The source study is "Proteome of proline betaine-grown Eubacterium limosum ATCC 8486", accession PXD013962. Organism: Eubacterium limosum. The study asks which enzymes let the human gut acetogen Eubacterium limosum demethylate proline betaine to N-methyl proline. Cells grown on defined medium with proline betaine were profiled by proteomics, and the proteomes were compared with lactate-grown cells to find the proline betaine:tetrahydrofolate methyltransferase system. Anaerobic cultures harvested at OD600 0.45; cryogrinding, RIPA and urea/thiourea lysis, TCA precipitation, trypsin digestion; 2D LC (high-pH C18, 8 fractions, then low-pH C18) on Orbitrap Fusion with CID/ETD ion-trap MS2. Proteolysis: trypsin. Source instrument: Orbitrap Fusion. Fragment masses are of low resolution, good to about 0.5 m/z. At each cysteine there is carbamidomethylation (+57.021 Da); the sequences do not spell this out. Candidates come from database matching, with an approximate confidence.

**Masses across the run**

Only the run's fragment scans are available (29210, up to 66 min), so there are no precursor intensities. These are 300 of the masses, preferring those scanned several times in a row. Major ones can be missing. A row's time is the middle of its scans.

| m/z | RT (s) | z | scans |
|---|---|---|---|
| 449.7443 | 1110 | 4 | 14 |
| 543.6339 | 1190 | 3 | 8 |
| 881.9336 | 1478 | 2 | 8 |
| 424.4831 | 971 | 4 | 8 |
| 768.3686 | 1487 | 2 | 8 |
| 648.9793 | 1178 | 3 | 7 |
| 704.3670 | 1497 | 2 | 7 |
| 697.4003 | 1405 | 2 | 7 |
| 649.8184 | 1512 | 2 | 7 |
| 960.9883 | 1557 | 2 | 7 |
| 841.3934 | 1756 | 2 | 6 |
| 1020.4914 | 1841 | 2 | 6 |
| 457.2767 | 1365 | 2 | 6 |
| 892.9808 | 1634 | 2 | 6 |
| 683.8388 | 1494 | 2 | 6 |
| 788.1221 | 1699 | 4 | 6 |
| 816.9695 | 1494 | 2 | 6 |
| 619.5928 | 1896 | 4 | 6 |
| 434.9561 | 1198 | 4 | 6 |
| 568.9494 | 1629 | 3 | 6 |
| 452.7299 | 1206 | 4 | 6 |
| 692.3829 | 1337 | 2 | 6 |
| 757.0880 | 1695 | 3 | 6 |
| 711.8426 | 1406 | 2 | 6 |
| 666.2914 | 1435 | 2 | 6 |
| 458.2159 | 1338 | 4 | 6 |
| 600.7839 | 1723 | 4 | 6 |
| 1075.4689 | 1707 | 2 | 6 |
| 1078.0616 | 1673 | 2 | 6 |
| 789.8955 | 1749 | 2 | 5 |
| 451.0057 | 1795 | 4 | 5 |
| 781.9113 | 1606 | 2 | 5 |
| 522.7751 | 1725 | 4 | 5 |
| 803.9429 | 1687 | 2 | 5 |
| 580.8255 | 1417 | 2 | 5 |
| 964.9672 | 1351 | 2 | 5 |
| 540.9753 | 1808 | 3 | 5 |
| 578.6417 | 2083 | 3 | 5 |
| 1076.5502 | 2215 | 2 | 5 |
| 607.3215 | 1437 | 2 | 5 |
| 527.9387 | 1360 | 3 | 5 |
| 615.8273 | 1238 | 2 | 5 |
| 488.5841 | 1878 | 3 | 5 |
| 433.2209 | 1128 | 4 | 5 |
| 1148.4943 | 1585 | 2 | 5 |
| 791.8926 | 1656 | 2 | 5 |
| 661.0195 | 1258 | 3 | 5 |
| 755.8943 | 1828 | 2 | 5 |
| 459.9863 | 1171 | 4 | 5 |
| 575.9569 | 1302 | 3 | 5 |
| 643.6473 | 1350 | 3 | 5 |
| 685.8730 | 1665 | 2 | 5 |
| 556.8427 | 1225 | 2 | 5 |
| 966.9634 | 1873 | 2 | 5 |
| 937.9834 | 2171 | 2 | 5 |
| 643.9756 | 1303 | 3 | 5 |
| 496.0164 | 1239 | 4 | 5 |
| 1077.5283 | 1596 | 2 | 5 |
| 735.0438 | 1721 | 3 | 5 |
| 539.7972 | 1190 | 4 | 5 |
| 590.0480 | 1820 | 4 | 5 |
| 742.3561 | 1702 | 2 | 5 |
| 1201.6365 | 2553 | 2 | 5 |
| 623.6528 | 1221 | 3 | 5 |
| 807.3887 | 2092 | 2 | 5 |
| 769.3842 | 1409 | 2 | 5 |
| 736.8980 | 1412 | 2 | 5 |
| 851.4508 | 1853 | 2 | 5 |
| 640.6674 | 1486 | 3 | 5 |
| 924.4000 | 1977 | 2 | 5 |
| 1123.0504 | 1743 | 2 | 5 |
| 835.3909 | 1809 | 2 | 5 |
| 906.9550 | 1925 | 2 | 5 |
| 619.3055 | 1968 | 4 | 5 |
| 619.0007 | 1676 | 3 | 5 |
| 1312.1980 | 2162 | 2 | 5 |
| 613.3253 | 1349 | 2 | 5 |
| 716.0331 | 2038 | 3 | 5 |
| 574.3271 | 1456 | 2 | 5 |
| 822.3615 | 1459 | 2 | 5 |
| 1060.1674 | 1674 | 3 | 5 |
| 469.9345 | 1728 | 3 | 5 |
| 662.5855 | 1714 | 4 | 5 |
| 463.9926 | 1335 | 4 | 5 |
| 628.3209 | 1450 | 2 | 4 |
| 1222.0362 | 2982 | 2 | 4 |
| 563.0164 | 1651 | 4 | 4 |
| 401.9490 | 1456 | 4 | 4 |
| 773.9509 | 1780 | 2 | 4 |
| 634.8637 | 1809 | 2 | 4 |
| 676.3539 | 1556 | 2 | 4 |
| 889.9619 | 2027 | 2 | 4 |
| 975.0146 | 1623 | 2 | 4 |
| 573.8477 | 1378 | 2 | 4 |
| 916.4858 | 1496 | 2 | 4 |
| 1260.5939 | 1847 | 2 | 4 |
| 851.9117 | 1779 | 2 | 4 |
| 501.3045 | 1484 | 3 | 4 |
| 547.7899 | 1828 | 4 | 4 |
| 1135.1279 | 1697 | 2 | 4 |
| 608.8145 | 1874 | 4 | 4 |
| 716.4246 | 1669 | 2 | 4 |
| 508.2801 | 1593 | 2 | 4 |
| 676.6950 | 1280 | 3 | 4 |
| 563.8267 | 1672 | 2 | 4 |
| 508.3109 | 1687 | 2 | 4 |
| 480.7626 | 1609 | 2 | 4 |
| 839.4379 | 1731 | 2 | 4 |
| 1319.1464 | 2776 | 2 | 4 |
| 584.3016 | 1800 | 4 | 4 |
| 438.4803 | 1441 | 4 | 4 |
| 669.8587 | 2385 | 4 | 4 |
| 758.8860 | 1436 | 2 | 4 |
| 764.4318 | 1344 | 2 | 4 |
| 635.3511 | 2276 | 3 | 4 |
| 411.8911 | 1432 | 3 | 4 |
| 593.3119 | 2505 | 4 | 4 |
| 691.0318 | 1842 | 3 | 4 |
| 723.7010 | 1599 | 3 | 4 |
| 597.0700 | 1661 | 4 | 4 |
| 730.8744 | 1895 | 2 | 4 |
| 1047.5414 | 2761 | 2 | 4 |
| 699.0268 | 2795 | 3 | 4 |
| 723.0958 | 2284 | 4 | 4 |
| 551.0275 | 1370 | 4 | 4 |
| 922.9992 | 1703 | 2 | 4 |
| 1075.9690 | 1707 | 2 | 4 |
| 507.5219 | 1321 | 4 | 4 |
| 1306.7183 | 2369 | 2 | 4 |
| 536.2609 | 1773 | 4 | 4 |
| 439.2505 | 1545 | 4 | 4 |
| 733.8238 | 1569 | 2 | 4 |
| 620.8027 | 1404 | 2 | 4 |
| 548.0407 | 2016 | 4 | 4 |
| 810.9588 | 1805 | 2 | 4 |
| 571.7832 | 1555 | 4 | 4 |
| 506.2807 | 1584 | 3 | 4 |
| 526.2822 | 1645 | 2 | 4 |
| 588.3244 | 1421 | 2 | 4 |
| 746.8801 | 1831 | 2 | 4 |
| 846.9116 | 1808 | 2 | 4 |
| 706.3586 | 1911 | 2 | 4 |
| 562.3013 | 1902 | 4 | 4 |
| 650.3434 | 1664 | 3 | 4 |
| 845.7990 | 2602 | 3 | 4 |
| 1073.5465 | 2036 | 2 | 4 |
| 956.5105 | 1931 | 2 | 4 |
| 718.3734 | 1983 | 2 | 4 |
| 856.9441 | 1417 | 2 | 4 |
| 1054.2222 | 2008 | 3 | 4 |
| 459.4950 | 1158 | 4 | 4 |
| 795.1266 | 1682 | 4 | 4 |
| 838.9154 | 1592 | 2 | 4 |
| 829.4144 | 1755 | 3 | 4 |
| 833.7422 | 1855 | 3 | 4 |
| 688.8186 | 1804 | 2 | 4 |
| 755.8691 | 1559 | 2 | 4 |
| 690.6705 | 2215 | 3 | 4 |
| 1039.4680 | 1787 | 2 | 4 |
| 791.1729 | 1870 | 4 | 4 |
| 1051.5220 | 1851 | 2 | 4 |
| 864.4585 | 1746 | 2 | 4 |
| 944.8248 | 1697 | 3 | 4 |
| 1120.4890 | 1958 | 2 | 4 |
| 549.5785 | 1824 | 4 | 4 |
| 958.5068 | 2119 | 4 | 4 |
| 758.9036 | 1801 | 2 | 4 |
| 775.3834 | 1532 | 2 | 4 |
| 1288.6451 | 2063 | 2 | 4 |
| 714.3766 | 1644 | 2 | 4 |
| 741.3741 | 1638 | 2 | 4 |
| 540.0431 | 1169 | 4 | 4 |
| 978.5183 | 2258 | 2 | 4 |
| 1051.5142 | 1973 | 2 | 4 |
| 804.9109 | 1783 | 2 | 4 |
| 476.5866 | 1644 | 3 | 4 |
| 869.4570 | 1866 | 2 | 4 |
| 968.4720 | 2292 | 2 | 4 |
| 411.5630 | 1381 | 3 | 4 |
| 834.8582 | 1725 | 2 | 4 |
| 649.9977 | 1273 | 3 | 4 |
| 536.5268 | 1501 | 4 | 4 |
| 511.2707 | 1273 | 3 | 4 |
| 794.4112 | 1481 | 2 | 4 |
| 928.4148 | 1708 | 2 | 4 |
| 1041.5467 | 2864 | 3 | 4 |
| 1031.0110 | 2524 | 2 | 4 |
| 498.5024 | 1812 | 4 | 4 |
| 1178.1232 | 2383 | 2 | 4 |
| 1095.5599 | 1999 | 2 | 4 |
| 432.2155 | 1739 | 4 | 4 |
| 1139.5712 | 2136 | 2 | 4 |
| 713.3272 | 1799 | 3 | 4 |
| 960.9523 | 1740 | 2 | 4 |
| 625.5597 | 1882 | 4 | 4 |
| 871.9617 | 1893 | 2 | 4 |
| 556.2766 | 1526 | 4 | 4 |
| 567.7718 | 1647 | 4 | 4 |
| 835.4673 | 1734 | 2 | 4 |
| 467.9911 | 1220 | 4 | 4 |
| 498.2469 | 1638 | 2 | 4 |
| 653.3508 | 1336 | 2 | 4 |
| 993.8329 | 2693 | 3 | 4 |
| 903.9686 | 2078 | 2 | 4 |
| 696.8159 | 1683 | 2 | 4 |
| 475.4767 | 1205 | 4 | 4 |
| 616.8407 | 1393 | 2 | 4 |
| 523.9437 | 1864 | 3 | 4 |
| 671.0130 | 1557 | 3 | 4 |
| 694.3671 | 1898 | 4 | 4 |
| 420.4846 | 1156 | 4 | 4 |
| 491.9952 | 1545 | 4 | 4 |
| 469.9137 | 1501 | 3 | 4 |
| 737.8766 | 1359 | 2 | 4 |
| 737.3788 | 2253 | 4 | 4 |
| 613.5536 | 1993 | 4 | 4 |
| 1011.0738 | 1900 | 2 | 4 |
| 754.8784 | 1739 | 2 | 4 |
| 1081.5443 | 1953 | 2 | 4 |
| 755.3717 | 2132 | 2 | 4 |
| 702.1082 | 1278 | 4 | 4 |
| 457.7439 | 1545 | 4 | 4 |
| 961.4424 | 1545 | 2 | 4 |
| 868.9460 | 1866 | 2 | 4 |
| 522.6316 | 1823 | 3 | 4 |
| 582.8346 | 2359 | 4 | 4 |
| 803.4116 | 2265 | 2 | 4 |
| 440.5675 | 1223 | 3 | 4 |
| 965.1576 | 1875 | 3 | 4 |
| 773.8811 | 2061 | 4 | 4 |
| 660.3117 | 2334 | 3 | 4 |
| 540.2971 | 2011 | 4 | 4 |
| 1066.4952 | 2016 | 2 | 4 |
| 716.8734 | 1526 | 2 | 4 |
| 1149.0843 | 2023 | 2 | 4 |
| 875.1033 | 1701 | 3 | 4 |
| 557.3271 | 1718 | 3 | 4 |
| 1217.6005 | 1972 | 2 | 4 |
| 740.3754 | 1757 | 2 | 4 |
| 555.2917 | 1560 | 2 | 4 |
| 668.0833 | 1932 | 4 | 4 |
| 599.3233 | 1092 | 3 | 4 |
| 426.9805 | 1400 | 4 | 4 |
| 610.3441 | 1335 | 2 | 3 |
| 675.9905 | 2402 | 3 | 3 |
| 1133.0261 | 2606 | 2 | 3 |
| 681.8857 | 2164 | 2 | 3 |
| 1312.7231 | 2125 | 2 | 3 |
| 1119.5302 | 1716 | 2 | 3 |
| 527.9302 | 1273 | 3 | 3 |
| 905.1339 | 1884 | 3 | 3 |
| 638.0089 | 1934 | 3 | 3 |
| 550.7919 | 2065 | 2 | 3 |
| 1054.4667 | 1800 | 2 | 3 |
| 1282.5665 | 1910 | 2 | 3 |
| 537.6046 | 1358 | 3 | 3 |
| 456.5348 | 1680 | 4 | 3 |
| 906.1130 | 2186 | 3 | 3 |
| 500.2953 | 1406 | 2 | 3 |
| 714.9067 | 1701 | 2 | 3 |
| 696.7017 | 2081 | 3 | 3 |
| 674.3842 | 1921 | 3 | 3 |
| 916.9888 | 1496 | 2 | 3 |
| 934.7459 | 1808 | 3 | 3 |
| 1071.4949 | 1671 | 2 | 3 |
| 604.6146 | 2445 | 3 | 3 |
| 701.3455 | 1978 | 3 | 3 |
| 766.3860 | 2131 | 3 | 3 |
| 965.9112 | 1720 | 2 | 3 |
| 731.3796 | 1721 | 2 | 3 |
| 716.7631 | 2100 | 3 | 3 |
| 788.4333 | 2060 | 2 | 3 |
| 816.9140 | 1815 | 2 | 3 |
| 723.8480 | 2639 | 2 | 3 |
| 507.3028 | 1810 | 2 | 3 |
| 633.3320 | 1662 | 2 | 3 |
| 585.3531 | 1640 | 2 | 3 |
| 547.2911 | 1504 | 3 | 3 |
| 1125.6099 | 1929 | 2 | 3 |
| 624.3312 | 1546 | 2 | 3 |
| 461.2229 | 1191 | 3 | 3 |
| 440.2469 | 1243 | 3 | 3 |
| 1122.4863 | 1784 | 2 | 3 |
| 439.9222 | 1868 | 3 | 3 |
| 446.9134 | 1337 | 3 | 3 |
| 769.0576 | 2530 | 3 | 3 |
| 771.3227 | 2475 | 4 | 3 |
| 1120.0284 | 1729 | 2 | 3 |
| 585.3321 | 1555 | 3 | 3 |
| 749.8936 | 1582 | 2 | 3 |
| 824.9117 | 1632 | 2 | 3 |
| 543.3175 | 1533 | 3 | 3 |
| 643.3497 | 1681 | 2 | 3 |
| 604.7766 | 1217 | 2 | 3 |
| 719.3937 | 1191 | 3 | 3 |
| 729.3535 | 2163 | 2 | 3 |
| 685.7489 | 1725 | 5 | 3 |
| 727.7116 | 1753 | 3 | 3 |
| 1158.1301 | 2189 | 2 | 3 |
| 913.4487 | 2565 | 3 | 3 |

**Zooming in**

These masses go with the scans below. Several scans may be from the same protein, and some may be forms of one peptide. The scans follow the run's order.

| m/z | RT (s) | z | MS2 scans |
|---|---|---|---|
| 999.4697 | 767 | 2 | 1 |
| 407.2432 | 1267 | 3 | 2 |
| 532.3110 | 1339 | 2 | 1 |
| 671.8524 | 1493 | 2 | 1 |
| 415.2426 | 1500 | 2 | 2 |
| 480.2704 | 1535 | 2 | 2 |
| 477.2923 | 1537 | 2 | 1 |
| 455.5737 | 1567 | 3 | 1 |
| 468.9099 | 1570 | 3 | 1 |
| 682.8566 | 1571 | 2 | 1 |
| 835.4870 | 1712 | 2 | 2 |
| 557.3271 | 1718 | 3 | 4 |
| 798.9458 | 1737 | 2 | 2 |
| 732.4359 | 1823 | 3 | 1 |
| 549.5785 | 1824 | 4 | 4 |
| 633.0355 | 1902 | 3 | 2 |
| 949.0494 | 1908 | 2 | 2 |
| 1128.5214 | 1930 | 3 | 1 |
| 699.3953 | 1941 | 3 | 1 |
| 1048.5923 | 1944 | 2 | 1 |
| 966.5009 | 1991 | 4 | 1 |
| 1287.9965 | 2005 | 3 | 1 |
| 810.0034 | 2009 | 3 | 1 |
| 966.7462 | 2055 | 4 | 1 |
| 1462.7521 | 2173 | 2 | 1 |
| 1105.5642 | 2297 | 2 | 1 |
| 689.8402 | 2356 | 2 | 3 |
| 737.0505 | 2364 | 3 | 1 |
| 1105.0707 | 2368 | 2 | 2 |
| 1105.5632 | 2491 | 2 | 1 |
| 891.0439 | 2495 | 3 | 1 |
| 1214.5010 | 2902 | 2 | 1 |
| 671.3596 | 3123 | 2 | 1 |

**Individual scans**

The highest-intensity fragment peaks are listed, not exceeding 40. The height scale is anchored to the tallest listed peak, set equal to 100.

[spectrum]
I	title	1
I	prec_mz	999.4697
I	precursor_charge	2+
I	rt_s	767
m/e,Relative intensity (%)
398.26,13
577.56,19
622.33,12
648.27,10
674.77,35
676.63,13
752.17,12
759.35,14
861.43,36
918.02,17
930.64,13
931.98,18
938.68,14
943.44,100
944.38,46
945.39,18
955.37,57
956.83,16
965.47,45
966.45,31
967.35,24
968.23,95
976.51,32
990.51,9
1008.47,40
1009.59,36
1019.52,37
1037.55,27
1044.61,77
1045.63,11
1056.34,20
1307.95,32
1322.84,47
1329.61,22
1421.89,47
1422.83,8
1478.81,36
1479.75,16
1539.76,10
Fragment matches: y9 at 943.44 | y10 at 1044.61 | y12 at 1322.84 | y13 at 1421.89 | y14 at 1478.81 | y17^2+ at 861.43 | b6 at 577.56 | b7 at 676.63 | b10-H2O at 1037.55 | precursor-H2O^2+ at 990.51 | y9 isotope at 944.38 | y10 isotope at 1045.63 | y13 isotope at 1422.83 | y14 isotope at 1479.75
Best hit: IYGADGVDYTPEADAEIAK - good, 90%
From: Formate--tetrahydrofolate ligase (fhs, A0AAC9QSG9)

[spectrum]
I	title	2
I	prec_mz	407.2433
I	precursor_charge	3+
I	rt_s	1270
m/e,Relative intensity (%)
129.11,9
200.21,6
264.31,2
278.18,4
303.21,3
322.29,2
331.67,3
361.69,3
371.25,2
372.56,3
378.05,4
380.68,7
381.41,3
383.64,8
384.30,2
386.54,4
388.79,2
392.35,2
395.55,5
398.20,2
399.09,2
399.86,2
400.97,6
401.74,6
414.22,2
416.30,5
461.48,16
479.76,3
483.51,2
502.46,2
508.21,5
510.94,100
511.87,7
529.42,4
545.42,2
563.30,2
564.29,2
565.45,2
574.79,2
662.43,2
Fragment matches: y2 at 303.21 | y3 at 416.30 | y4 at 529.42 | y5^2+ at 322.29 | y7^2+ at 461.48 | y8^2+ at 510.94 | b2 at 200.21 | b4 at 414.22
Best hit: AKVDYNLLKR - firm, 99%
From: Formate--tetrahydrofolate ligase (fhs, A0AAC9QSG9)

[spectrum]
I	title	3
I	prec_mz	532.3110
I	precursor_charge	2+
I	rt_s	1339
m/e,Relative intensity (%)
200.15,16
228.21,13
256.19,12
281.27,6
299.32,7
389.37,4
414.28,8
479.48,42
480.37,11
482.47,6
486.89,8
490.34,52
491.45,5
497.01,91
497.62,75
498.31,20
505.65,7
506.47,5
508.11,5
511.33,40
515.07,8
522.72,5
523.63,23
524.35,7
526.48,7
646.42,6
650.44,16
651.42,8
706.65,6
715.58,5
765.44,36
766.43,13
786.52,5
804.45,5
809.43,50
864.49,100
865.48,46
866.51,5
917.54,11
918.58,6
Fragment matches: y5 at 650.44 | y6 at 765.44 | y7 at 864.49 | y8^2+ at 497.01 | b2 at 200.15 | b3 at 299.32 | b4 at 414.28 | b7 at 804.45 | b8 at 917.54 | b3-H2O at 281.27 | b7-H2O at 786.52 | precursor-H2O^2+ at 523.63 | y5 isotope at 651.42 | y6 isotope at 766.43 | y7 isotope at 865.48 | b8 isotope at 918.58
Best hit: AKVDYNLLK - firm, 99%
From: Formate--tetrahydrofolate ligase (fhs, A0AAC9QSG9)

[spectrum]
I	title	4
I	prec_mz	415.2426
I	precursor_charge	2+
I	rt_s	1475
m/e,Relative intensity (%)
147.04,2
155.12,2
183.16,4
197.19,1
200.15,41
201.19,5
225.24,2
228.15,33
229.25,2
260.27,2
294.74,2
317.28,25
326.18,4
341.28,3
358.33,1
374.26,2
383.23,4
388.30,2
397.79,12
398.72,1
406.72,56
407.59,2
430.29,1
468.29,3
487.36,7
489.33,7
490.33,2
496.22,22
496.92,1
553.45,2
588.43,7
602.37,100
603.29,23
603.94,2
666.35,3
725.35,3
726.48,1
Fragment matches: y3 at 317.28 | y5 at 489.33 | y6 at 602.37 | b2 at 228.15 | b3 at 341.28 | b5-NH3 at 496.22 | b7-NH3 at 666.35 | a2 at 200.15 | precursor-H2O^2+ at 406.72 | y5 isotope at 490.33 | y6 isotope at 603.29
Best hit: NIIDGLGK - firm, 99%
From: Formate--tetrahydrofolate ligase (fhs, A0AAC9QSG9)

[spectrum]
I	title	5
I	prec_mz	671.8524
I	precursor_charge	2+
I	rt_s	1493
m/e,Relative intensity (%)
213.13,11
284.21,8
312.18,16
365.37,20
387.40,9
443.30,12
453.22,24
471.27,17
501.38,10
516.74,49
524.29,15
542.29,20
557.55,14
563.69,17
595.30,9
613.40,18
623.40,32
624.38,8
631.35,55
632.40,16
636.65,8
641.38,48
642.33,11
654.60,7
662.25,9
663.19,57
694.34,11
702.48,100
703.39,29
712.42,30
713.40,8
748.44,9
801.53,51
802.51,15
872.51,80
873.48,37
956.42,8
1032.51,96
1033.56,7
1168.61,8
Fragment matches: y3 at 387.40 | y5 at 631.35 | y6 at 702.48 | y7 at 801.53 | y8 at 872.51 | b6 at 471.27 | b7 at 542.29 | b8 at 641.38 | b9 at 712.42 | b11 at 956.42 | b13 at 1168.61 | b4-NH3 at 284.21 | b6-H2O at 453.22 | b7-H2O at 524.29 | b8-H2O at 623.40 | b9-H2O at 694.34 | a6 at 443.30 | y5-H2O or a8 at 613.40 | precursor-H2O^2+ at 663.19 | b8-H2O isotope at 624.38 | y5 isotope at 632.40 | b8 isotope at 642.33 | y6 isotope at 703.39 | b9 isotope at 713.40 | y7 isotope at 802.51 | y8 isotope at 873.48
Best hit: GGEGGIAVAN[+0.9840]EVIR - firm, 98%
From: Formate--tetrahydrofolate ligase (fhs, A0AAC9QSG9)

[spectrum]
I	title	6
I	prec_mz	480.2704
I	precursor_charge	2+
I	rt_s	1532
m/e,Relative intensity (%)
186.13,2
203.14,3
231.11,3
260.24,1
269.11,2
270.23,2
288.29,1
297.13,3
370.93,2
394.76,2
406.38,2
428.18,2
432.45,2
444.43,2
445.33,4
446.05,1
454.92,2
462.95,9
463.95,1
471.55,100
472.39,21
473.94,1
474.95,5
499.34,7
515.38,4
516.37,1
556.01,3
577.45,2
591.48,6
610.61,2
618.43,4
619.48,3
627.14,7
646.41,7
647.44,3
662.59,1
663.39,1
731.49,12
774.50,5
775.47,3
Fragment matches: y2 at 260.24 | y4 at 444.43 | y5 at 515.38 | y6 at 646.41 | y8 at 774.50 | b4-NH3 at 297.13 | b5-NH3 at 428.18 | b6-NH3 at 499.34 | precursor-H2O^2+ at 471.55 | y6 isotope at 647.44 | y8 isotope at 775.47
Best hit: ANGAMAALLK - firm, 99%
From: Formate--tetrahydrofolate ligase (fhs, A0AAC9QSG9)

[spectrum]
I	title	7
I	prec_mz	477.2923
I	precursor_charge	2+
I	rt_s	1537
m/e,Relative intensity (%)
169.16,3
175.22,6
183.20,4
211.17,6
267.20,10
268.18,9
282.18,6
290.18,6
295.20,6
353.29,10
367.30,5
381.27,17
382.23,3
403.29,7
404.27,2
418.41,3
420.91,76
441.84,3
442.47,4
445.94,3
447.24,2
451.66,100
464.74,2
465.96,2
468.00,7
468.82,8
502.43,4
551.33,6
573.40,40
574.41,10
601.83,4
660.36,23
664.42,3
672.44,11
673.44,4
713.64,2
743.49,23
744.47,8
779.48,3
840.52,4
Fragment matches: y1 at 175.22 | y2 at 290.18 | y3 at 403.29 | y5 at 573.40 | y6 at 672.44 | y7 at 743.49 | y8 at 840.52 | y8^2+ at 420.91 | b2 at 211.17 | b3 at 282.18 | b4 at 381.27 | b6 at 551.33 | b7 at 664.42 | b8 at 779.48 | a2 at 183.20 | a4 at 353.29 | b4 isotope at 382.23 | y3 isotope at 404.27 | y5 isotope at 574.41 | y6 isotope at 673.44 | y7 isotope at 744.47
Best hit: LPAVVAIN[+0.9840]R - firm, 99%
From: Formate--tetrahydrofolate ligase (fhs, A0AAC9QSG9)

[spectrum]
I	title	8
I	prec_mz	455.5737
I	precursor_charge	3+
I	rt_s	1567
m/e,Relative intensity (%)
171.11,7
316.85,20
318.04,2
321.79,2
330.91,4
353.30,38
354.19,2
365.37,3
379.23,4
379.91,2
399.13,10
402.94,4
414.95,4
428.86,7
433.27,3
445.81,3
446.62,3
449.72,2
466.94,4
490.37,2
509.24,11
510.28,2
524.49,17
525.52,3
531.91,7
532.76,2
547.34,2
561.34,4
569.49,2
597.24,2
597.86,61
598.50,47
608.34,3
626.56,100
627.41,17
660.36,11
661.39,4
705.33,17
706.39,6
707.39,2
Fragment matches: y4 at 509.24 | y5 at 608.34 | y6 at 705.33 | y6^2+ at 353.30 | y7^2+ at 402.94 | y8^2+ at 466.94 | y9^2+ at 524.49 | y10^2+ at 597.86 | y10^3+ at 399.13 | y11^2+ at 626.56 | b2 at 171.11 | b4 at 433.27 | b5 at 561.34 | b6 at 660.36 | b7^2+ at 379.23 | b8^2+ at 428.86 | y4 isotope at 510.28 | b6 isotope at 661.39 | y6 isotope at 706.39
Best hit: LGFDKVPVCMAK - firm, 99%
From: Formate--tetrahydrofolate ligase (fhs, A0AAC9QSG9)

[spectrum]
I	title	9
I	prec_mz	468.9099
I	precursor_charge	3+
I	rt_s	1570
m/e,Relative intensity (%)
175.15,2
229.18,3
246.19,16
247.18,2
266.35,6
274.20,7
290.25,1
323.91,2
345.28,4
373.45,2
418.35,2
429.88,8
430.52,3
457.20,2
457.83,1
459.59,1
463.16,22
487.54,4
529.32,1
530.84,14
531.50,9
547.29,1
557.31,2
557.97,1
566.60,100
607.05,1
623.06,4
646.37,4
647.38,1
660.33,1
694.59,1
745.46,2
Fragment matches: y3 at 418.35 | y4 at 531.50 | y4^2+ at 266.35 | y5 at 646.37 | y6 at 745.46 | y6^2+ at 373.45 | y7^2+ at 429.88 | y8^2+ at 487.54 | y9^2+ at 530.84 | y10^2+ at 566.60 | y11^2+ at 623.06 | b2 at 274.20 | b3 at 345.28 | b6 at 660.33 | a2 at 246.19 | precursor-H2O^3+ at 463.16 | y5 isotope at 647.38
Best hit: CLASDIVDLKDR - firm, 99%
From: Formate--tetrahydrofolate ligase (fhs, A0AAC9QSG9)

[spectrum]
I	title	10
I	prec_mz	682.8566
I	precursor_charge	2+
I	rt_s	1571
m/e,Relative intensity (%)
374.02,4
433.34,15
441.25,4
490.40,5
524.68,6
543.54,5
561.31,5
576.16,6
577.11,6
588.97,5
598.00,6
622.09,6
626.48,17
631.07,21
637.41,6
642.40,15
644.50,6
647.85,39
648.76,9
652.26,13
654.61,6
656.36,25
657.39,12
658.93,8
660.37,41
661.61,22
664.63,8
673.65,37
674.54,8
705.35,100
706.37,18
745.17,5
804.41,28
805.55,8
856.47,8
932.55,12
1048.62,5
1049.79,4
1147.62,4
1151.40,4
Same neutral mass as scan 8, in a different charge state and at about the same time. Recurring here: scan 8's b4, b5, b6, y6, y10^2+ and y11^2+.
Fragment matches: y6 at 705.35 | y7 at 804.41 | y8 at 932.55 | y10^2+ at 598.00 | y11^2+ at 626.48 | b4 at 433.34 | b5 at 561.31 | b6 at 660.37 | b8 at 856.47 | b10 at 1147.62 | b6-H2O at 642.40 | precursor-H2O^2+ at 673.65 | y6 isotope at 706.37 | y7 isotope at 805.55
Best hit: LGFDKVPVCMAK - firm, 99%
From: Formate--tetrahydrofolate ligase (fhs, A0AAC9QSG9)

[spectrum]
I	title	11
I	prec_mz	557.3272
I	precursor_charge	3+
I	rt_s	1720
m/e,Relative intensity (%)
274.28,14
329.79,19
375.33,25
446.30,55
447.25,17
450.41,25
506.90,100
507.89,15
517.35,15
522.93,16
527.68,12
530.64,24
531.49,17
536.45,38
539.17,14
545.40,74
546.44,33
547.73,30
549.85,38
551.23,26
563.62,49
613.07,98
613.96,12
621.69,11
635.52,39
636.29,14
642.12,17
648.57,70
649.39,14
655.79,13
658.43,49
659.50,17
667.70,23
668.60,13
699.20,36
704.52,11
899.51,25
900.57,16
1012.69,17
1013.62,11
Fragment matches: y2 at 274.28 | y3 at 375.33 | y4 at 446.30 | y5 at 545.40 | y6 at 658.43 | y6^2+ at 329.79 | b5 at 517.35 | b9 at 899.51 | b9^2+ at 450.41 | b10 at 1012.69 | b10^2+ at 506.90 | b11^2+ at 563.62 | b12^2+ at 613.07 | b13^2+ at 648.57 | b14^2+ at 699.20 | y4 isotope at 447.25 | y5 isotope at 546.44 | y6 isotope at 659.50 | b9 isotope at 900.57 | b10 isotope at 1013.62
Best hit: M[+15.9949]AGLKPDAVIIVATVR - firm, 99%
From: Formate--tetrahydrofolate ligase (fhs, A0AAC9QSG9)

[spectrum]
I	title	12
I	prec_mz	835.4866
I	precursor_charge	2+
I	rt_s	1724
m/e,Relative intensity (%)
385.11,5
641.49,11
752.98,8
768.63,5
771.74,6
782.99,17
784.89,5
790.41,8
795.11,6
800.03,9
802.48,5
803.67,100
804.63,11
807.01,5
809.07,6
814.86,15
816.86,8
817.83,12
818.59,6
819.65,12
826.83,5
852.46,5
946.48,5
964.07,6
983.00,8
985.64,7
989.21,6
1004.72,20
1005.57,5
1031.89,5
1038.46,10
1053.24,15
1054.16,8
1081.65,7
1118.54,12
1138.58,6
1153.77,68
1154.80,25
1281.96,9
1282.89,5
Fragment matches: y7 at 771.74 | y11 at 1153.77 | y12 at 1281.96 | y15-H2O^2+ at 752.98 | y6-NH3 or y12^2+ at 641.49 | y11 isotope at 1154.80 | y12 isotope at 1282.89
Best hit: M[+15.9949]AGLKPDAVIIVATVR - good, 90%
From: Formate--tetrahydrofolate ligase (fhs, A0AAC9QSG9)

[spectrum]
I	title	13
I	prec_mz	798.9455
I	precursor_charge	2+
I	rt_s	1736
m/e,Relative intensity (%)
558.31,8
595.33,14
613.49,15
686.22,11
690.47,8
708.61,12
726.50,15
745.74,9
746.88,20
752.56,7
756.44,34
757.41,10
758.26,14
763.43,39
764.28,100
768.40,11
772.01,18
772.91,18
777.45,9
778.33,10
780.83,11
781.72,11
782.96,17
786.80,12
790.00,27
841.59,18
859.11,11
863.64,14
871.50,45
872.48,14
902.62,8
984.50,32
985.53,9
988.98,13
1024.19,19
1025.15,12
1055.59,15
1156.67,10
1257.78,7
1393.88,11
Fragment matches: y6 at 558.31 | y8 at 756.44 | y9 at 871.50 | y10 at 984.50 | y11 at 1055.59 | y12 at 1156.67 | y13 at 1257.78 | y14^2+ at 686.22 | b6 at 613.49 | b7 at 726.50 | b8 at 841.59 | b14 at 1393.88 | b7-H2O at 708.61 | precursor-H2O^2+ at 790.00 | y8 isotope at 757.41 | y9 isotope at 872.48 | y10 isotope at 985.53
Best hit: LILTTAIN[+0.9840]PTPAGEGK - firm, 99%
From: Formate--tetrahydrofolate ligase (fhs, A0AAC9QSG9)

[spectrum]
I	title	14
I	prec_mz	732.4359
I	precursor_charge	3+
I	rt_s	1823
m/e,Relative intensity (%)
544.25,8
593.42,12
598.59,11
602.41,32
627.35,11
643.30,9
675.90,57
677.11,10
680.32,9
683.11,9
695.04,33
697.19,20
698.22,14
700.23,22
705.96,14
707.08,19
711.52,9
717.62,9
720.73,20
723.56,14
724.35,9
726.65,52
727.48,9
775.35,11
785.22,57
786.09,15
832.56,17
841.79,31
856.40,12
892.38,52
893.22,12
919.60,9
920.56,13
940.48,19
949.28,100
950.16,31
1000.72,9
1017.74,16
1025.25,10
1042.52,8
Fragment matches: y10 at 1000.72 | y12^2+ at 643.30 | y13^2+ at 700.23 | y15^2+ at 785.22 | y16^2+ at 841.79 | y17^2+ at 892.38 | y18^2+ at 949.28 | y19^3+ at 675.90 | y20^3+ at 695.04 | b6 at 627.35 | b11^2+ at 598.59 | b20^2+ at 1025.25
Best hit: LGKNTLVALREPSLGPVFGVK - firm, 99%
From: Formate--tetrahydrofolate ligase (fhs, A0AAC9QSG9)

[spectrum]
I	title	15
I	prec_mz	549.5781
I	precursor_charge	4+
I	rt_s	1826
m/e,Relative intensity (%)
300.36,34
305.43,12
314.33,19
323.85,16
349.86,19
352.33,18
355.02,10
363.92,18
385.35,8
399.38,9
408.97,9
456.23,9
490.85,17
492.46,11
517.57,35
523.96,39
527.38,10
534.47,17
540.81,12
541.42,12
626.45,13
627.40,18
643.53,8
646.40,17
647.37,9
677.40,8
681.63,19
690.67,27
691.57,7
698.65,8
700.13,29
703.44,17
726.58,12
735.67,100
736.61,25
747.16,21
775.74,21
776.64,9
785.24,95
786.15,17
The same neutral mass as scan 14, in a different charge state and at about the same time. Recurring here: scan 14's b6, y12^2+, y13^2+ and y15^2+.
Fragment matches: y6 at 646.40 | y6^2+ at 323.85 | y7 at 703.44 | y7^2+ at 352.33 | y8^2+ at 408.97 | y12^2+ at 643.53 | y13^2+ at 700.13 | y14^2+ at 735.67 | y15^2+ at 785.24 | y15^3+ at 523.96 | b6 at 627.40 | b6^2+ at 314.33 | b7^2+ at 363.92 | b13^2+ at 690.67 | b14^2+ at 747.16 | b15^2+ at 775.74 | b15^3+ at 517.57 | a7 at 698.65 | b8^2+ or b11^3+ at 399.38 | b7 or y14-H2O^2+ at 726.58 | y6 isotope at 647.37
Best hit: LGKNTLVALREPSLGPVFGVK - good, 90%
From: Formate--tetrahydrofolate ligase (fhs, A0AAC9QSG9)

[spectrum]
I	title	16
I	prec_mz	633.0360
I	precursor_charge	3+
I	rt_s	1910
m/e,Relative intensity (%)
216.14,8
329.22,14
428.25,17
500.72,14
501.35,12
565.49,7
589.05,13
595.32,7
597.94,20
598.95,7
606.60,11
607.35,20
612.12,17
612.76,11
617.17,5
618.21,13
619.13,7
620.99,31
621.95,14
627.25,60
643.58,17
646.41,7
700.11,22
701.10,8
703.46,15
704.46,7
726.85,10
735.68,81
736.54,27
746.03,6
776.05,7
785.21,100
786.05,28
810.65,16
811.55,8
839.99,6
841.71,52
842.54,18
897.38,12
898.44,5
Compared with scan 15, the neutral mass is about 298.20 Da lighter. The peaks in common include that scan's y6, y7, y12^2+, y13^2+, y14^2+ and y15^2+. Shifted by that mass, divided by the ion's charge: scan 15's b6 to 329.22 (b3 here), b14^2+ to 597.94 (b11^2+ here).
Fragment matches: y6 at 646.41 | y7 at 703.46 | y10^2+ at 500.72 | y11^2+ at 565.49 | y12^2+ at 643.58 | y13^2+ at 700.11 | y14^2+ at 735.68 | y15^2+ at 785.21 | y16^2+ at 841.71 | b2 at 216.14 | b3 at 329.22 | b4 at 428.25 | b8 at 897.38 | b11^2+ at 597.94 | y15-H2O^2+ at 776.05 | precursor-H2O^3+ at 627.25 | y7 isotope at 704.46 | b8 isotope at 898.44
Best hit: NTLVALREPSLGPVFGVK - firm, 99%
From: Formate--tetrahydrofolate ligase (fhs, A0AAC9QSG9)

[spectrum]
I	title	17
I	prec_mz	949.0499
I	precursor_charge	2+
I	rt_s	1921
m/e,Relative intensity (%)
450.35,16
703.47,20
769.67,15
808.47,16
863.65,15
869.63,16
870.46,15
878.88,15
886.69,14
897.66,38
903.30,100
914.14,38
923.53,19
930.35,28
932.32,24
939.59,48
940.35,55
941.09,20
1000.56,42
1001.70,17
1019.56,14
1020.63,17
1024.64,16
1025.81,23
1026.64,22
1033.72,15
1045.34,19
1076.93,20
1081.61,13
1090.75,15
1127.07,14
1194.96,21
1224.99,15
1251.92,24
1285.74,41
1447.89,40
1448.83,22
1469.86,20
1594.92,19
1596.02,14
Fragment matches: y4 at 450.35 | y7 at 703.47 | y10 at 1000.56 | y12 at 1285.74 | y14 at 1469.86 | b8 at 897.66 | b10 at 1081.61 | b14 at 1447.89 | b15 at 1594.92 | a8 at 869.63 | precursor-H2O^2+ at 940.35 | y10 isotope at 1001.70 | b14 isotope at 1448.83 | b15 isotope at 1596.02
Best hit: NTLVALREPSLGPVFGVK - firm, 99%
From: Formate--tetrahydrofolate ligase (fhs, A0AAC9QSG9)

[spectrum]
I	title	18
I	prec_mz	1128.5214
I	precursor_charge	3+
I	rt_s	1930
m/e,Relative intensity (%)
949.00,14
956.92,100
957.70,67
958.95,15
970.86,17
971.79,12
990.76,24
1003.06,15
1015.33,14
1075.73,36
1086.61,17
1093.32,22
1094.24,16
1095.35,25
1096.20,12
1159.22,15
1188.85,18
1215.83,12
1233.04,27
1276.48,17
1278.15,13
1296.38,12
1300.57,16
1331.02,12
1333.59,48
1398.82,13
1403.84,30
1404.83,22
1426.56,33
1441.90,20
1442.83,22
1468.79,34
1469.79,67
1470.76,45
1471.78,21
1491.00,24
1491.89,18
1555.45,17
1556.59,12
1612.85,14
Fragment matches: y19^2+ at 1095.35 | y20^2+ at 1159.22 | y21^2+ at 1233.04 | y22^2+ at 1276.48 | y23^2+ at 1333.59 | y25^2+ at 1426.56 | y26^2+ at 1491.00 | y27^2+ at 1555.45
Best hit: LCEEGENSFQFSYEDDMSIKDKINAIATK selected as M+1 - fair, 75%; alternatively LCEEGENSFQFSYEDDMSIKDKIN[+0.9840]AIATK - speculative, 10%
From: Formate--tetrahydrofolate ligase (fhs, A0AAC9QSG9)

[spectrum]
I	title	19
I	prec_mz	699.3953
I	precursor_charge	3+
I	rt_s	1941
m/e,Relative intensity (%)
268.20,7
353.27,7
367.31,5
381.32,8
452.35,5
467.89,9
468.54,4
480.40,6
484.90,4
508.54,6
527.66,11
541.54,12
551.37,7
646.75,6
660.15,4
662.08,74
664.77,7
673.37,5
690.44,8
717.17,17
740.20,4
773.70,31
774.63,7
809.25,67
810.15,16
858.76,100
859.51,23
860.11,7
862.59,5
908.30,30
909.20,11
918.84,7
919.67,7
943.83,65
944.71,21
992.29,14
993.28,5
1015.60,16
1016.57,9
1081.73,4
Against scan 7, the neutral mass is about 1142.59 Da heavier. The peaks in common include scan 7's b4 and b6. Shifted by that mass, divided by the ion's charge: that scan's y8^2+ to 992.29 (y18^2+ here).
Fragment matches: y6 at 690.44 | y9 at 1015.60 | y9^2+ at 508.54 | y11^2+ at 660.15 | y12^2+ at 717.17 | y13^2+ at 773.70 | y14^2+ at 809.25 | y15^2+ at 858.76 | y16^2+ at 908.30 | y17^2+ at 943.83 | y18^2+ at 992.29 | y18^3+ at 662.08 | b4 at 381.32 | b5 at 480.40 | b6 at 551.37 | b9^2+ at 467.89 | b10 at 1081.73 | b10^2+ at 541.54 | b12^2+ at 646.75 | y6-NH3 at 673.37 | a4 at 353.27 | a5 at 452.35 | y9 isotope at 1016.57
Best hit: LPAVVAINRFPLDTEAELK - firm, 99%
From: Formate--tetrahydrofolate ligase (fhs, A0AAC9QSG9)

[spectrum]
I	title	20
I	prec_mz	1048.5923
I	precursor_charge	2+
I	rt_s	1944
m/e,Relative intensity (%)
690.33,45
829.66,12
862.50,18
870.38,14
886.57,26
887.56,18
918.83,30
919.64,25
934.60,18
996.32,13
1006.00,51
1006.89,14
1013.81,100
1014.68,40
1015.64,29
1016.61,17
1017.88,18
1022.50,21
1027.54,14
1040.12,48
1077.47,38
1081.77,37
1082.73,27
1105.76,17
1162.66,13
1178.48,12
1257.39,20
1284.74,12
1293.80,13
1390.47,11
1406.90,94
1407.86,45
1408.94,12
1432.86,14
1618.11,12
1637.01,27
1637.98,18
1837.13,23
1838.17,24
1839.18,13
The same neutral mass as scan 19, in a different charge state and at about the same time. Shared peaks include that scan's b10, y6 and y9.
Fragment matches: y6 at 690.33 | y9 at 1015.64 | y10 at 1162.66 | y12 at 1432.86 | b9 at 934.60 | b10 at 1081.77 | b13 at 1406.90 | b15 at 1637.01 | b17 at 1837.13 | y9 isotope at 1016.61 | b10 isotope at 1082.73 | b13 isotope at 1407.86 | b15 isotope at 1637.98 | b17 isotope at 1838.17
Best hit: LPAVVAINRFPLDTEAELK - good, 90%
From: Formate--tetrahydrofolate ligase (fhs, A0AAC9QSG9)

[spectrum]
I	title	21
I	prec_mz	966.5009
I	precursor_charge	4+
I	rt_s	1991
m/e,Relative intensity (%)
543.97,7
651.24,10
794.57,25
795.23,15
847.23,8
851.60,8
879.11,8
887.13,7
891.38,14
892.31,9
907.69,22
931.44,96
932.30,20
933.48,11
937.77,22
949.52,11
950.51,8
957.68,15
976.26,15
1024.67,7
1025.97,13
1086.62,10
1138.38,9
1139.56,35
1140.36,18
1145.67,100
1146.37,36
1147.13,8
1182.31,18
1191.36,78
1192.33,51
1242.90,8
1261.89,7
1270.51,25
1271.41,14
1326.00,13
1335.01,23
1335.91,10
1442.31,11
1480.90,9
Fragment matches: y9 at 949.52 | y10 at 1086.62 | y10^2+ at 543.97 | y17^2+ at 879.11 | y18^2+ at 907.69 | y19^2+ at 976.26 | y19^3+ at 651.24 | y20^2+ at 1025.97 | y23^2+ at 1191.36 | y23^3+ at 794.57 | y25^3+ at 847.23 | y26^2+ at 1335.01 | y33^3+ at 1145.67 | b8 at 851.60 | b14 at 1480.90 | b19^2+ at 1024.67 | y9-H2O at 931.44 | y11-H2O or y33-H2O^3+ at 1139.56 | y12 or y25^2+ at 1270.51 | y9-H2O isotope at 932.30 | y9 isotope at 950.51
Best hit: DALKPNLVQTLEGTPSFVHGGPFANIAHGCNSVIATK selected as M+2 - good, 85%
From: Formate--tetrahydrofolate ligase (fhs, A0AAC9QSG9)

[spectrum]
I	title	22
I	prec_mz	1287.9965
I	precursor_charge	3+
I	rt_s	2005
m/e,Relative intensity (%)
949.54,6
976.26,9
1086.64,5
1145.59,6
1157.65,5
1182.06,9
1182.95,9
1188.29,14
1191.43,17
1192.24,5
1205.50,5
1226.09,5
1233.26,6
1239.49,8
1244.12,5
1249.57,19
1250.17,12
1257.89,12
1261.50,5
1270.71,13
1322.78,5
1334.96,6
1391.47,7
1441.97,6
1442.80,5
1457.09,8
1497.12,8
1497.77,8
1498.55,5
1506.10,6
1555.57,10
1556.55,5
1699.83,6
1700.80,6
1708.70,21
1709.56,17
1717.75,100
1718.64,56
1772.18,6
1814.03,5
Fragment matches: y9 at 949.54 | y10 at 1086.64 | y11 at 1157.65 | y12 at 1270.71 | y16 at 1699.83 | y18 at 1814.03 | y19^2+ at 976.26 | y23^2+ at 1191.43 | y26^2+ at 1334.96 | y27^2+ at 1391.47 | y28^2+ at 1441.97 | y30^2+ at 1555.57 | y33^2+ at 1717.75 | y34^3+ at 1188.29 | y36^3+ at 1249.57 | b12 at 1322.78 | b24^2+ at 1239.49 | b28^2+ at 1457.09 | y33-H2O^2+ or y33-NH3^2+ at 1708.70 | y16 isotope at 1700.80
Best hit: DALKPNLVQTLEGTPSFVHGGPFANIAHGCNSVIATK selected as M+1 - fair, 75%; alternatively DALKPNLVQTLEGTPSFVHGGPFAN[+0.9840]IAHGCNSVIATK - speculative, 15%
From: Formate--tetrahydrofolate ligase (fhs, A0AAC9QSG9)

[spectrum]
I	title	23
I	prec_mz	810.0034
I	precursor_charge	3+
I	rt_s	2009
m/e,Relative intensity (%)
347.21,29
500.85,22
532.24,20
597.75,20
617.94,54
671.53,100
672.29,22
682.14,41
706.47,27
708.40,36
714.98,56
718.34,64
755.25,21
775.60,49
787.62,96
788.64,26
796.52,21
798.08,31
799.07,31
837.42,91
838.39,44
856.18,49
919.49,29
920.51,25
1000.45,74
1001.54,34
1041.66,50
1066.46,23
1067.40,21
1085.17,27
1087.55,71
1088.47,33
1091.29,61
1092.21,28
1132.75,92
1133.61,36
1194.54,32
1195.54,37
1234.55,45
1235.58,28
Fragment matches: y3 at 347.21 | y6 at 708.40 | y7 at 837.42 | y8 at 1000.45 | y8^2+ at 500.85 | y9 at 1087.55 | y10 at 1234.55 | y10^2+ at 617.94 | y11^2+ at 682.14 | y12^2+ at 755.25 | y14^2+ at 856.18 | b4 at 532.24 | b6 at 718.34 | b8 at 919.49 | b9 at 1066.46 | b10 at 1194.54 | b10^2+ at 597.75 | b11^2+ at 671.53 | b12^2+ at 714.98 | b13^2+ at 796.52 | b17^2+ at 1041.66 | b18^2+ at 1085.17 | b13-H2O^2+ at 787.62 | b19-H2O^2+ at 1132.75 | y7 isotope at 838.39 | y8 isotope at 1001.54 | y9 isotope at 1088.47 | y10 isotope at 1235.58
Best hit: LCEEGENSFQFSYEDDMSIK - firm, 99%
From: Formate--tetrahydrofolate ligase (fhs, A0AAC9QSG9)

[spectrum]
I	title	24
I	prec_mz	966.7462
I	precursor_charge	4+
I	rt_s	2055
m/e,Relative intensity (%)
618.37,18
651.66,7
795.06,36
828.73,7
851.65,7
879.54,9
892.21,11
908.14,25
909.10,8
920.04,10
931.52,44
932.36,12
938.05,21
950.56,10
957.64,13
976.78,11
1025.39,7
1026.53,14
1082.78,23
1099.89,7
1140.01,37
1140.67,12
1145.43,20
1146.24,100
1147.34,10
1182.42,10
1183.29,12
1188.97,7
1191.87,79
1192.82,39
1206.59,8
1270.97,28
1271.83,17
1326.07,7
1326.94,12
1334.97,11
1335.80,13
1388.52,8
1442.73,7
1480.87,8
Fragment matches: y6 at 618.37 | y9 at 950.56 | y17^2+ at 879.54 | y18^2+ at 908.14 | y19^2+ at 976.78 | y19^3+ at 651.66 | y21^2+ at 1099.89 | y23^2+ at 1191.87 | y23^3+ at 795.06 | y24^3+ at 828.73 | y25^2+ at 1270.97 | y26^2+ at 1334.97 | b8 at 851.65 | b14 at 1480.87 | b27^2+ at 1388.52 | y11-H2O at 1140.67 | y26-H2O^2+ at 1326.07
Best hit: DALKPNLVQTLEGTPSFVHGGPFANIAHGCN[+0.9840]SVIATK selected as M+2 - speculative, 35%; alternatively DALKPNLVQTLEGTPSFVHGGPFAN[+0.9840]IAHGCNSVIATK selected as M+2 - speculative, 5%
From: Formate--tetrahydrofolate ligase (fhs, A0AAC9QSG9), if the peptide is right

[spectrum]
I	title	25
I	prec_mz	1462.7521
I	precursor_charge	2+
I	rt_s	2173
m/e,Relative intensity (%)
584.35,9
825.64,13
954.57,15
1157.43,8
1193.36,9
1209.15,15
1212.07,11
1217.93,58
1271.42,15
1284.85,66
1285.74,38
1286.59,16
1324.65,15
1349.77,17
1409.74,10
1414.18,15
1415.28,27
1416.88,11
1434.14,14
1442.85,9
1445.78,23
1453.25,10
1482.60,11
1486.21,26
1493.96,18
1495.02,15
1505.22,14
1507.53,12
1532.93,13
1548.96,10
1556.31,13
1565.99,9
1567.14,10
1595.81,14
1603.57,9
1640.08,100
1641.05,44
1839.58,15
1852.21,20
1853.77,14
Fragment matches: y5 at 584.35 | y8 at 825.64 | y9 at 954.57 | y17 at 1852.21 | y22^2+ at 1217.93 | b12-NH3 at 1284.85 | b15-H2O at 1640.08 | b12-NH3 isotope at 1285.74 | b15-H2O isotope at 1641.05
Best hit: YNGGVPKDELNNENLEALEAGLPNLLK - good, 90%
From: Formate--tetrahydrofolate ligase (fhs, A0AAC9QSG9)

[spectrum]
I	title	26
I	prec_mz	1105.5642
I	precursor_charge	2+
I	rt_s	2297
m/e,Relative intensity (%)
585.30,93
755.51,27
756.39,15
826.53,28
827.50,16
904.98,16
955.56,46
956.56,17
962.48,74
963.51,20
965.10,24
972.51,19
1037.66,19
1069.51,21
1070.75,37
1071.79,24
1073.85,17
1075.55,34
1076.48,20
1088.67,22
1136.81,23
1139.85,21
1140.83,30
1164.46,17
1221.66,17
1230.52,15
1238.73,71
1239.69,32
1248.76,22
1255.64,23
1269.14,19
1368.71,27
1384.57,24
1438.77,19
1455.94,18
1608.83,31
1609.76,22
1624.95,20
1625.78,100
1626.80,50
Fragment matches: y5 at 585.30 | y7 at 755.51 | y8 at 826.53 | y9 at 955.56 | y11 at 1139.85 | y15 at 1624.95 | b11 at 1255.64 | b12 at 1384.57 | b15 at 1625.78 | y7 isotope at 756.39 | y8 isotope at 827.50 | y9 isotope at 956.56 | b15 isotope at 1626.80
Best hit: DELNNENLEALEAGLPN[+0.9840]LLK - good, 85%
From: Formate--tetrahydrofolate ligase (fhs, A0AAC9QSG9)

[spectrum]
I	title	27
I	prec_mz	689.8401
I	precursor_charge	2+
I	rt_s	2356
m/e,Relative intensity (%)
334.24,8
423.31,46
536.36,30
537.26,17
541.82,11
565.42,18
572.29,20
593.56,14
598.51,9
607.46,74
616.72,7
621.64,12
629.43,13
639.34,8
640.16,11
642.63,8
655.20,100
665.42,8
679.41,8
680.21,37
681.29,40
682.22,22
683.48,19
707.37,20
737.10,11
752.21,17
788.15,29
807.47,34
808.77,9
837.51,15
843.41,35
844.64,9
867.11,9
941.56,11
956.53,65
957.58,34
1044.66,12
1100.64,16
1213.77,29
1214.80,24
Fragment matches: y4 at 423.31 | y5 at 536.36 | y8 at 807.47 | b5 at 572.29 | b8 at 843.41 | b9 at 956.53 | b11 at 1100.64 | b12 at 1213.77 | precursor-H2O^2+ at 681.29 | b9 isotope at 957.58 | b12 isotope at 1214.80
Best hit: IDVDEN[+0.9840]GVISGLF - good, 85%
From: Formate--tetrahydrofolate ligase (fhs, A0AAC9QSG9)

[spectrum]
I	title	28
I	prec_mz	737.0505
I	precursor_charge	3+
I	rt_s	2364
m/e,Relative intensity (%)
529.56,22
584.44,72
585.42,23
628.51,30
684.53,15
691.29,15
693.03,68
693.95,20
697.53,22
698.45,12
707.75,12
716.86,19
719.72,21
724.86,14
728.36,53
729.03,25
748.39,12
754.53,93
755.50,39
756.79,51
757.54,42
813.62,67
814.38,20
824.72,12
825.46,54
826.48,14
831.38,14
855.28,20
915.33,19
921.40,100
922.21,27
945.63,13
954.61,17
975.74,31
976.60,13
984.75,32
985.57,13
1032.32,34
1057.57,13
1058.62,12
Against scan 25, the neutral mass is about 715.36 Da lighter. The peaks in common include scan 25's y5, y8 and y9.
Fragment matches: y5 at 584.44 | y6 at 697.53 | y7 at 754.53 | y8 at 825.46 | y9 at 954.61 | y13^2+ at 691.29 | b11^2+ at 628.51 | b12^2+ at 693.03 | b13^2+ at 728.36 | b14^2+ at 756.79 | b15^2+ at 813.62 | b18^2+ at 975.74 | b19^2+ at 1032.32 | y5 isotope at 585.42 | y6 isotope at 698.45 | y7 isotope at 755.50 | y8 isotope at 826.48
Best hit: DELNNENLEALEAGLPNLLK - good, 90%
From: Formate--tetrahydrofolate ligase (fhs, A0AAC9QSG9)

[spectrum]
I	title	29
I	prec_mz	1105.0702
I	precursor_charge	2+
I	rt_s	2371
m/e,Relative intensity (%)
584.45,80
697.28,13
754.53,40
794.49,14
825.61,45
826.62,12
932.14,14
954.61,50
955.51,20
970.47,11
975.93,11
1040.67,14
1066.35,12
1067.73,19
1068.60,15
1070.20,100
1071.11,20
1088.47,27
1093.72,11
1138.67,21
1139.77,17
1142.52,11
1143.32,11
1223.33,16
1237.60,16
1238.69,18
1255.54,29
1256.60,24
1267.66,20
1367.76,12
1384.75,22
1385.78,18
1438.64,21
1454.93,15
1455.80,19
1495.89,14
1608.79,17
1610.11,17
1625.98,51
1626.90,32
Same neutral mass as scan 28, at another charge and at about the same time. The peaks in common include scan 28's y5, y7, y8 and y9.
Fragment matches: y5 at 584.45 | y7 at 754.53 | y8 at 825.61 | y9 at 954.61 | y10 at 1067.73 | y11 at 1138.67 | y12 at 1267.66 | b10 at 1142.52 | b11 at 1255.54 | b12 at 1384.75 | b13 at 1455.80 | b15 at 1625.98 | b11-H2O at 1237.60 | b11-NH3 at 1238.69 | b12-NH3 at 1367.76 | b13-NH3 at 1438.64 | b15-NH3 at 1608.79 | b6-H2O or y6 at 697.28 | y8 isotope at 826.62 | y9 isotope at 955.51 | y10 isotope at 1068.60 | y11 isotope at 1139.77 | b11 isotope at 1256.60 | b12 isotope at 1385.78 | b15 isotope at 1626.90
Best hit: DELNNENLEALEAGLPNLLK - good, 90%
From: Formate--tetrahydrofolate ligase (fhs, A0AAC9QSG9)

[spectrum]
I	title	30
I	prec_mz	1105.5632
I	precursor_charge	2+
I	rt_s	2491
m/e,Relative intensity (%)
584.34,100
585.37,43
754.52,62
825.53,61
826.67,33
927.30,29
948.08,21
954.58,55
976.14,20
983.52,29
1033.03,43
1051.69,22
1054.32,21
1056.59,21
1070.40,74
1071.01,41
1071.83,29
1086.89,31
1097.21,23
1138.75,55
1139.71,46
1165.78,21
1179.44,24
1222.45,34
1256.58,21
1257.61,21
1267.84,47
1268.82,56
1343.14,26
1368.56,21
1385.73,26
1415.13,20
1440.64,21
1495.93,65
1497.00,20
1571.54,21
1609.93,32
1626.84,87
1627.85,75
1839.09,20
Relative to scan 28, the neutral mass is about 0.98 Da heavier. Recurring here: scan 28's y5, y7, y8 and y9.
Fragment matches: y5 at 584.34 | y7 at 754.52 | y8 at 825.53 | y9 at 954.58 | y11 at 1138.75 | y12 at 1267.84 | y14 at 1495.93 | y17^2+ at 927.30 | y18^2+ at 983.52 | b11 at 1256.58 | b12 at 1385.73 | b15 at 1626.84 | b12-NH3 at 1368.56 | y5 isotope at 585.37 | y8 isotope at 826.67 | y11 isotope at 1139.71 | y14 isotope at 1497.00 | b15 isotope at 1627.85
Best hit: DELNNEN[+0.9840]LEALEAGLPNLLK - tentative, 50%; alternatively DELNN[+0.9840]ENLEALEAGLPNLLK - speculative, 15%; alternatively DELN[+0.9840]NENLEALEAGLPNLLK - speculative, 10%
From: Formate--tetrahydrofolate ligase (fhs, A0AAC9QSG9), if the peptide is right

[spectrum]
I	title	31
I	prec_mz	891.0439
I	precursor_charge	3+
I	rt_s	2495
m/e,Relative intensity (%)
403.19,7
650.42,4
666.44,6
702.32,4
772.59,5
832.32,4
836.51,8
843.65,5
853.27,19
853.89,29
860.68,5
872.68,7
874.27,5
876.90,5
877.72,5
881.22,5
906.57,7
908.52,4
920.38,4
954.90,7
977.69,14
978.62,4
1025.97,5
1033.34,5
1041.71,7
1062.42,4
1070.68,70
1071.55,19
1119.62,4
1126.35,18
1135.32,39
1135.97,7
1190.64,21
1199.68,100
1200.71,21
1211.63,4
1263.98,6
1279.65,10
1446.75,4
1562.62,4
Fragment matches: y7 at 836.51 | y14^2+ at 876.90 | y15^2+ at 920.38 | y16^2+ at 977.69 | y18^2+ at 1070.68 | y19^2+ at 1135.32 | y20^2+ at 1199.68 | y21^2+ at 1279.65 | y21^3+ at 853.27 | b3 at 403.19 | b7 at 832.32 | y20-H2O^2+ at 1190.64 | y19-H2O^2+ or y19-NH3^2+ at 1126.35
Best hit: LCEEGENSFQFSYEDDMSIKDK - good, 90%
From: Formate--tetrahydrofolate ligase (fhs, A0AAC9QSG9)

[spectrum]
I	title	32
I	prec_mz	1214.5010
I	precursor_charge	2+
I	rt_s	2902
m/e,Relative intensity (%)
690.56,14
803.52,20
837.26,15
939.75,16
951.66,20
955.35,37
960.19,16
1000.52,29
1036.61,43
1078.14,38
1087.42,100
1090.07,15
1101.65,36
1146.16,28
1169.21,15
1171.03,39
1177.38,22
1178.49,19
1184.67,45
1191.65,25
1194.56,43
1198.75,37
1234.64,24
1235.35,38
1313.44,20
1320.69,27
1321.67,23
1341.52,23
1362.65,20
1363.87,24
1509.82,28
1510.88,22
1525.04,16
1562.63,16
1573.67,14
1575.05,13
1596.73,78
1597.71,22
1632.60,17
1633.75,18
The same neutral mass as scan 23, at another charge, but 15 min later. The peaks in common include that scan's b10, y8, y9 and y10.
Fragment matches: y8 at 1000.52 | y9 at 1087.42 | y10 at 1234.64 | y11 at 1362.65 | y12 at 1509.82 | y13 at 1596.73 | y18^2+ at 1078.14 | b10 at 1194.56 | b11 at 1341.52 | b13-H2O at 1573.67 | y12 isotope at 1510.88 | y13 isotope at 1597.71
Best hit: LCEEGENSFQFSYEDDMSIK - good, 90%
From: Formate--tetrahydrofolate ligase (fhs, A0AAC9QSG9)

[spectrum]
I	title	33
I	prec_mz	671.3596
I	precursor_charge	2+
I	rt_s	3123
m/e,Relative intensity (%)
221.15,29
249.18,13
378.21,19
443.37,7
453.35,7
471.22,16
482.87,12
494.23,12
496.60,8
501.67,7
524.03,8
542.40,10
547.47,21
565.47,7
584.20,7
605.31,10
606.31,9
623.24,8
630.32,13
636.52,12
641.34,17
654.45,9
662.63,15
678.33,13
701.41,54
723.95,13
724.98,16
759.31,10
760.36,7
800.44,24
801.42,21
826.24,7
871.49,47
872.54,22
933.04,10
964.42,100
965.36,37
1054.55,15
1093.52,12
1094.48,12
Against scan 5, the neutral mass is about 0.99 Da lighter. Shared peaks include scan 5's b6, b7 and b8.
Fragment matches: y5 at 630.32 | y6 at 701.41 | y7 at 800.44 | y8 at 871.49 | b6 at 471.22 | b7 at 542.40 | b8 at 641.34 | b10 at 826.24 | b12 at 1054.55 | b6-H2O at 453.35 | b8-H2O at 623.24 | a6 at 443.37 | precursor-H2O^2+ at 662.63 | y8 isotope at 872.54
Best hit: GGEGGIAVANEVIR - good, 90%
From: Formate--tetrahydrofolate ligase (fhs, A0AAC9QSG9)

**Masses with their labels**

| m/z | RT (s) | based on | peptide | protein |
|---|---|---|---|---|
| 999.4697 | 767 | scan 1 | IYGADGVDYTPEADAEIAK | fhs |
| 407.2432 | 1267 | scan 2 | AKVDYNLLKR | fhs |
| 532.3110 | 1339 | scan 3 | AKVDYNLLK | fhs |
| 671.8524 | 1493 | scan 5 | GGEGGIAVAN[+0.9840]EVIR | fhs |
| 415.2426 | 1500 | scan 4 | NIIDGLGK | fhs |
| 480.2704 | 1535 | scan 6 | ANGAMAALLK | fhs |
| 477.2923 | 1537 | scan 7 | LPAVVAIN[+0.9840]R | fhs |
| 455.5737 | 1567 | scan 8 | LGFDKVPVCMAK | fhs |
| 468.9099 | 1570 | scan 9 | CLASDIVDLKDR | fhs |
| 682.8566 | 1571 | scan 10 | LGFDKVPVCMAK | fhs |
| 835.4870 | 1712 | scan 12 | M[+15.9949]AGLKPDAVIIVATVR | fhs |
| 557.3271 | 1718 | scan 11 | M[+15.9949]AGLKPDAVIIVATVR | fhs |
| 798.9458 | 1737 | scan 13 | LILTTAIN[+0.9840]PTPAGEGK | fhs |
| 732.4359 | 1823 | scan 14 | LGKNTLVALREPSLGPVFGVK | fhs |
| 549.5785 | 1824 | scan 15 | LGKNTLVALREPSLGPVFGVK | fhs |
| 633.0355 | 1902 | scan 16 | NTLVALREPSLGPVFGVK | fhs |
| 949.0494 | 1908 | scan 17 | NTLVALREPSLGPVFGVK | fhs |
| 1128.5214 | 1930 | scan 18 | LCEEGENSFQFSYEDDMSIKDKINAIATK selected as M+1 (uncertain) | fhs |
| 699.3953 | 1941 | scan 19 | LPAVVAINRFPLDTEAELK | fhs |
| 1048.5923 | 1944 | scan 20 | LPAVVAINRFPLDTEAELK | fhs |
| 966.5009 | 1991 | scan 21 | DALKPNLVQTLEGTPSFVHGGPFANIAHGCNSVIATK selected as M+2 | fhs |
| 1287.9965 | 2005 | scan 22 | DALKPNLVQTLEGTPSFVHGGPFANIAHGCNSVIATK selected as M+1 (uncertain) | fhs |
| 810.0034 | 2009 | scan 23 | LCEEGENSFQFSYEDDMSIK | fhs |
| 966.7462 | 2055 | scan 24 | DALKPNLVQTLEGTPSFVHGGPFANIAHGCN[+0.9840]SVIATK selected as M+2 (only a guess) | fhs, if the peptide is right |
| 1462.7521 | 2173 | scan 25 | YNGGVPKDELNNENLEALEAGLPNLLK | fhs |
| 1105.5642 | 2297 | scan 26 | DELNNENLEALEAGLPN[+0.9840]LLK | fhs |
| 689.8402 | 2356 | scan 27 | IDVDEN[+0.9840]GVISGLF | fhs |
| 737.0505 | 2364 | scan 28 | DELNNENLEALEAGLPNLLK | fhs |
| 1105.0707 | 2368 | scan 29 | DELNNENLEALEAGLPNLLK | fhs |
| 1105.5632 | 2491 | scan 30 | DELNNEN[+0.9840]LEALEAGLPNLLK (uncertain) | fhs, if the peptide is right |
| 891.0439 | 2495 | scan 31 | LCEEGENSFQFSYEDDMSIKDK | fhs |
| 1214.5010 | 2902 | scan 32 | LCEEGENSFQFSYEDDMSIK | fhs |
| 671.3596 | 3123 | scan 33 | GGEGGIAVANEVIR | fhs |

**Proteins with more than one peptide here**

- Scans 1, 2, 3, 4, 5, 6, 7, 8, 9, 10, 11, 12, 13, 14, 15, 16, 17, 18, 19, 20, 21, 22, 23, 25, 26, 27, 28, 29, 31, 32 and 33: 21 peptides of Formate--tetrahydrofolate ligase (fhs, A0AAC9QSG9). These scans cover residues 40-49, 57-72, 86-106, 177-184, 208-219, 241-287, 319-334, 338-364, 375-393, 415-476, 480-491 and 547-559 of its 559 residues. Scans 24 and 30 may belong here too.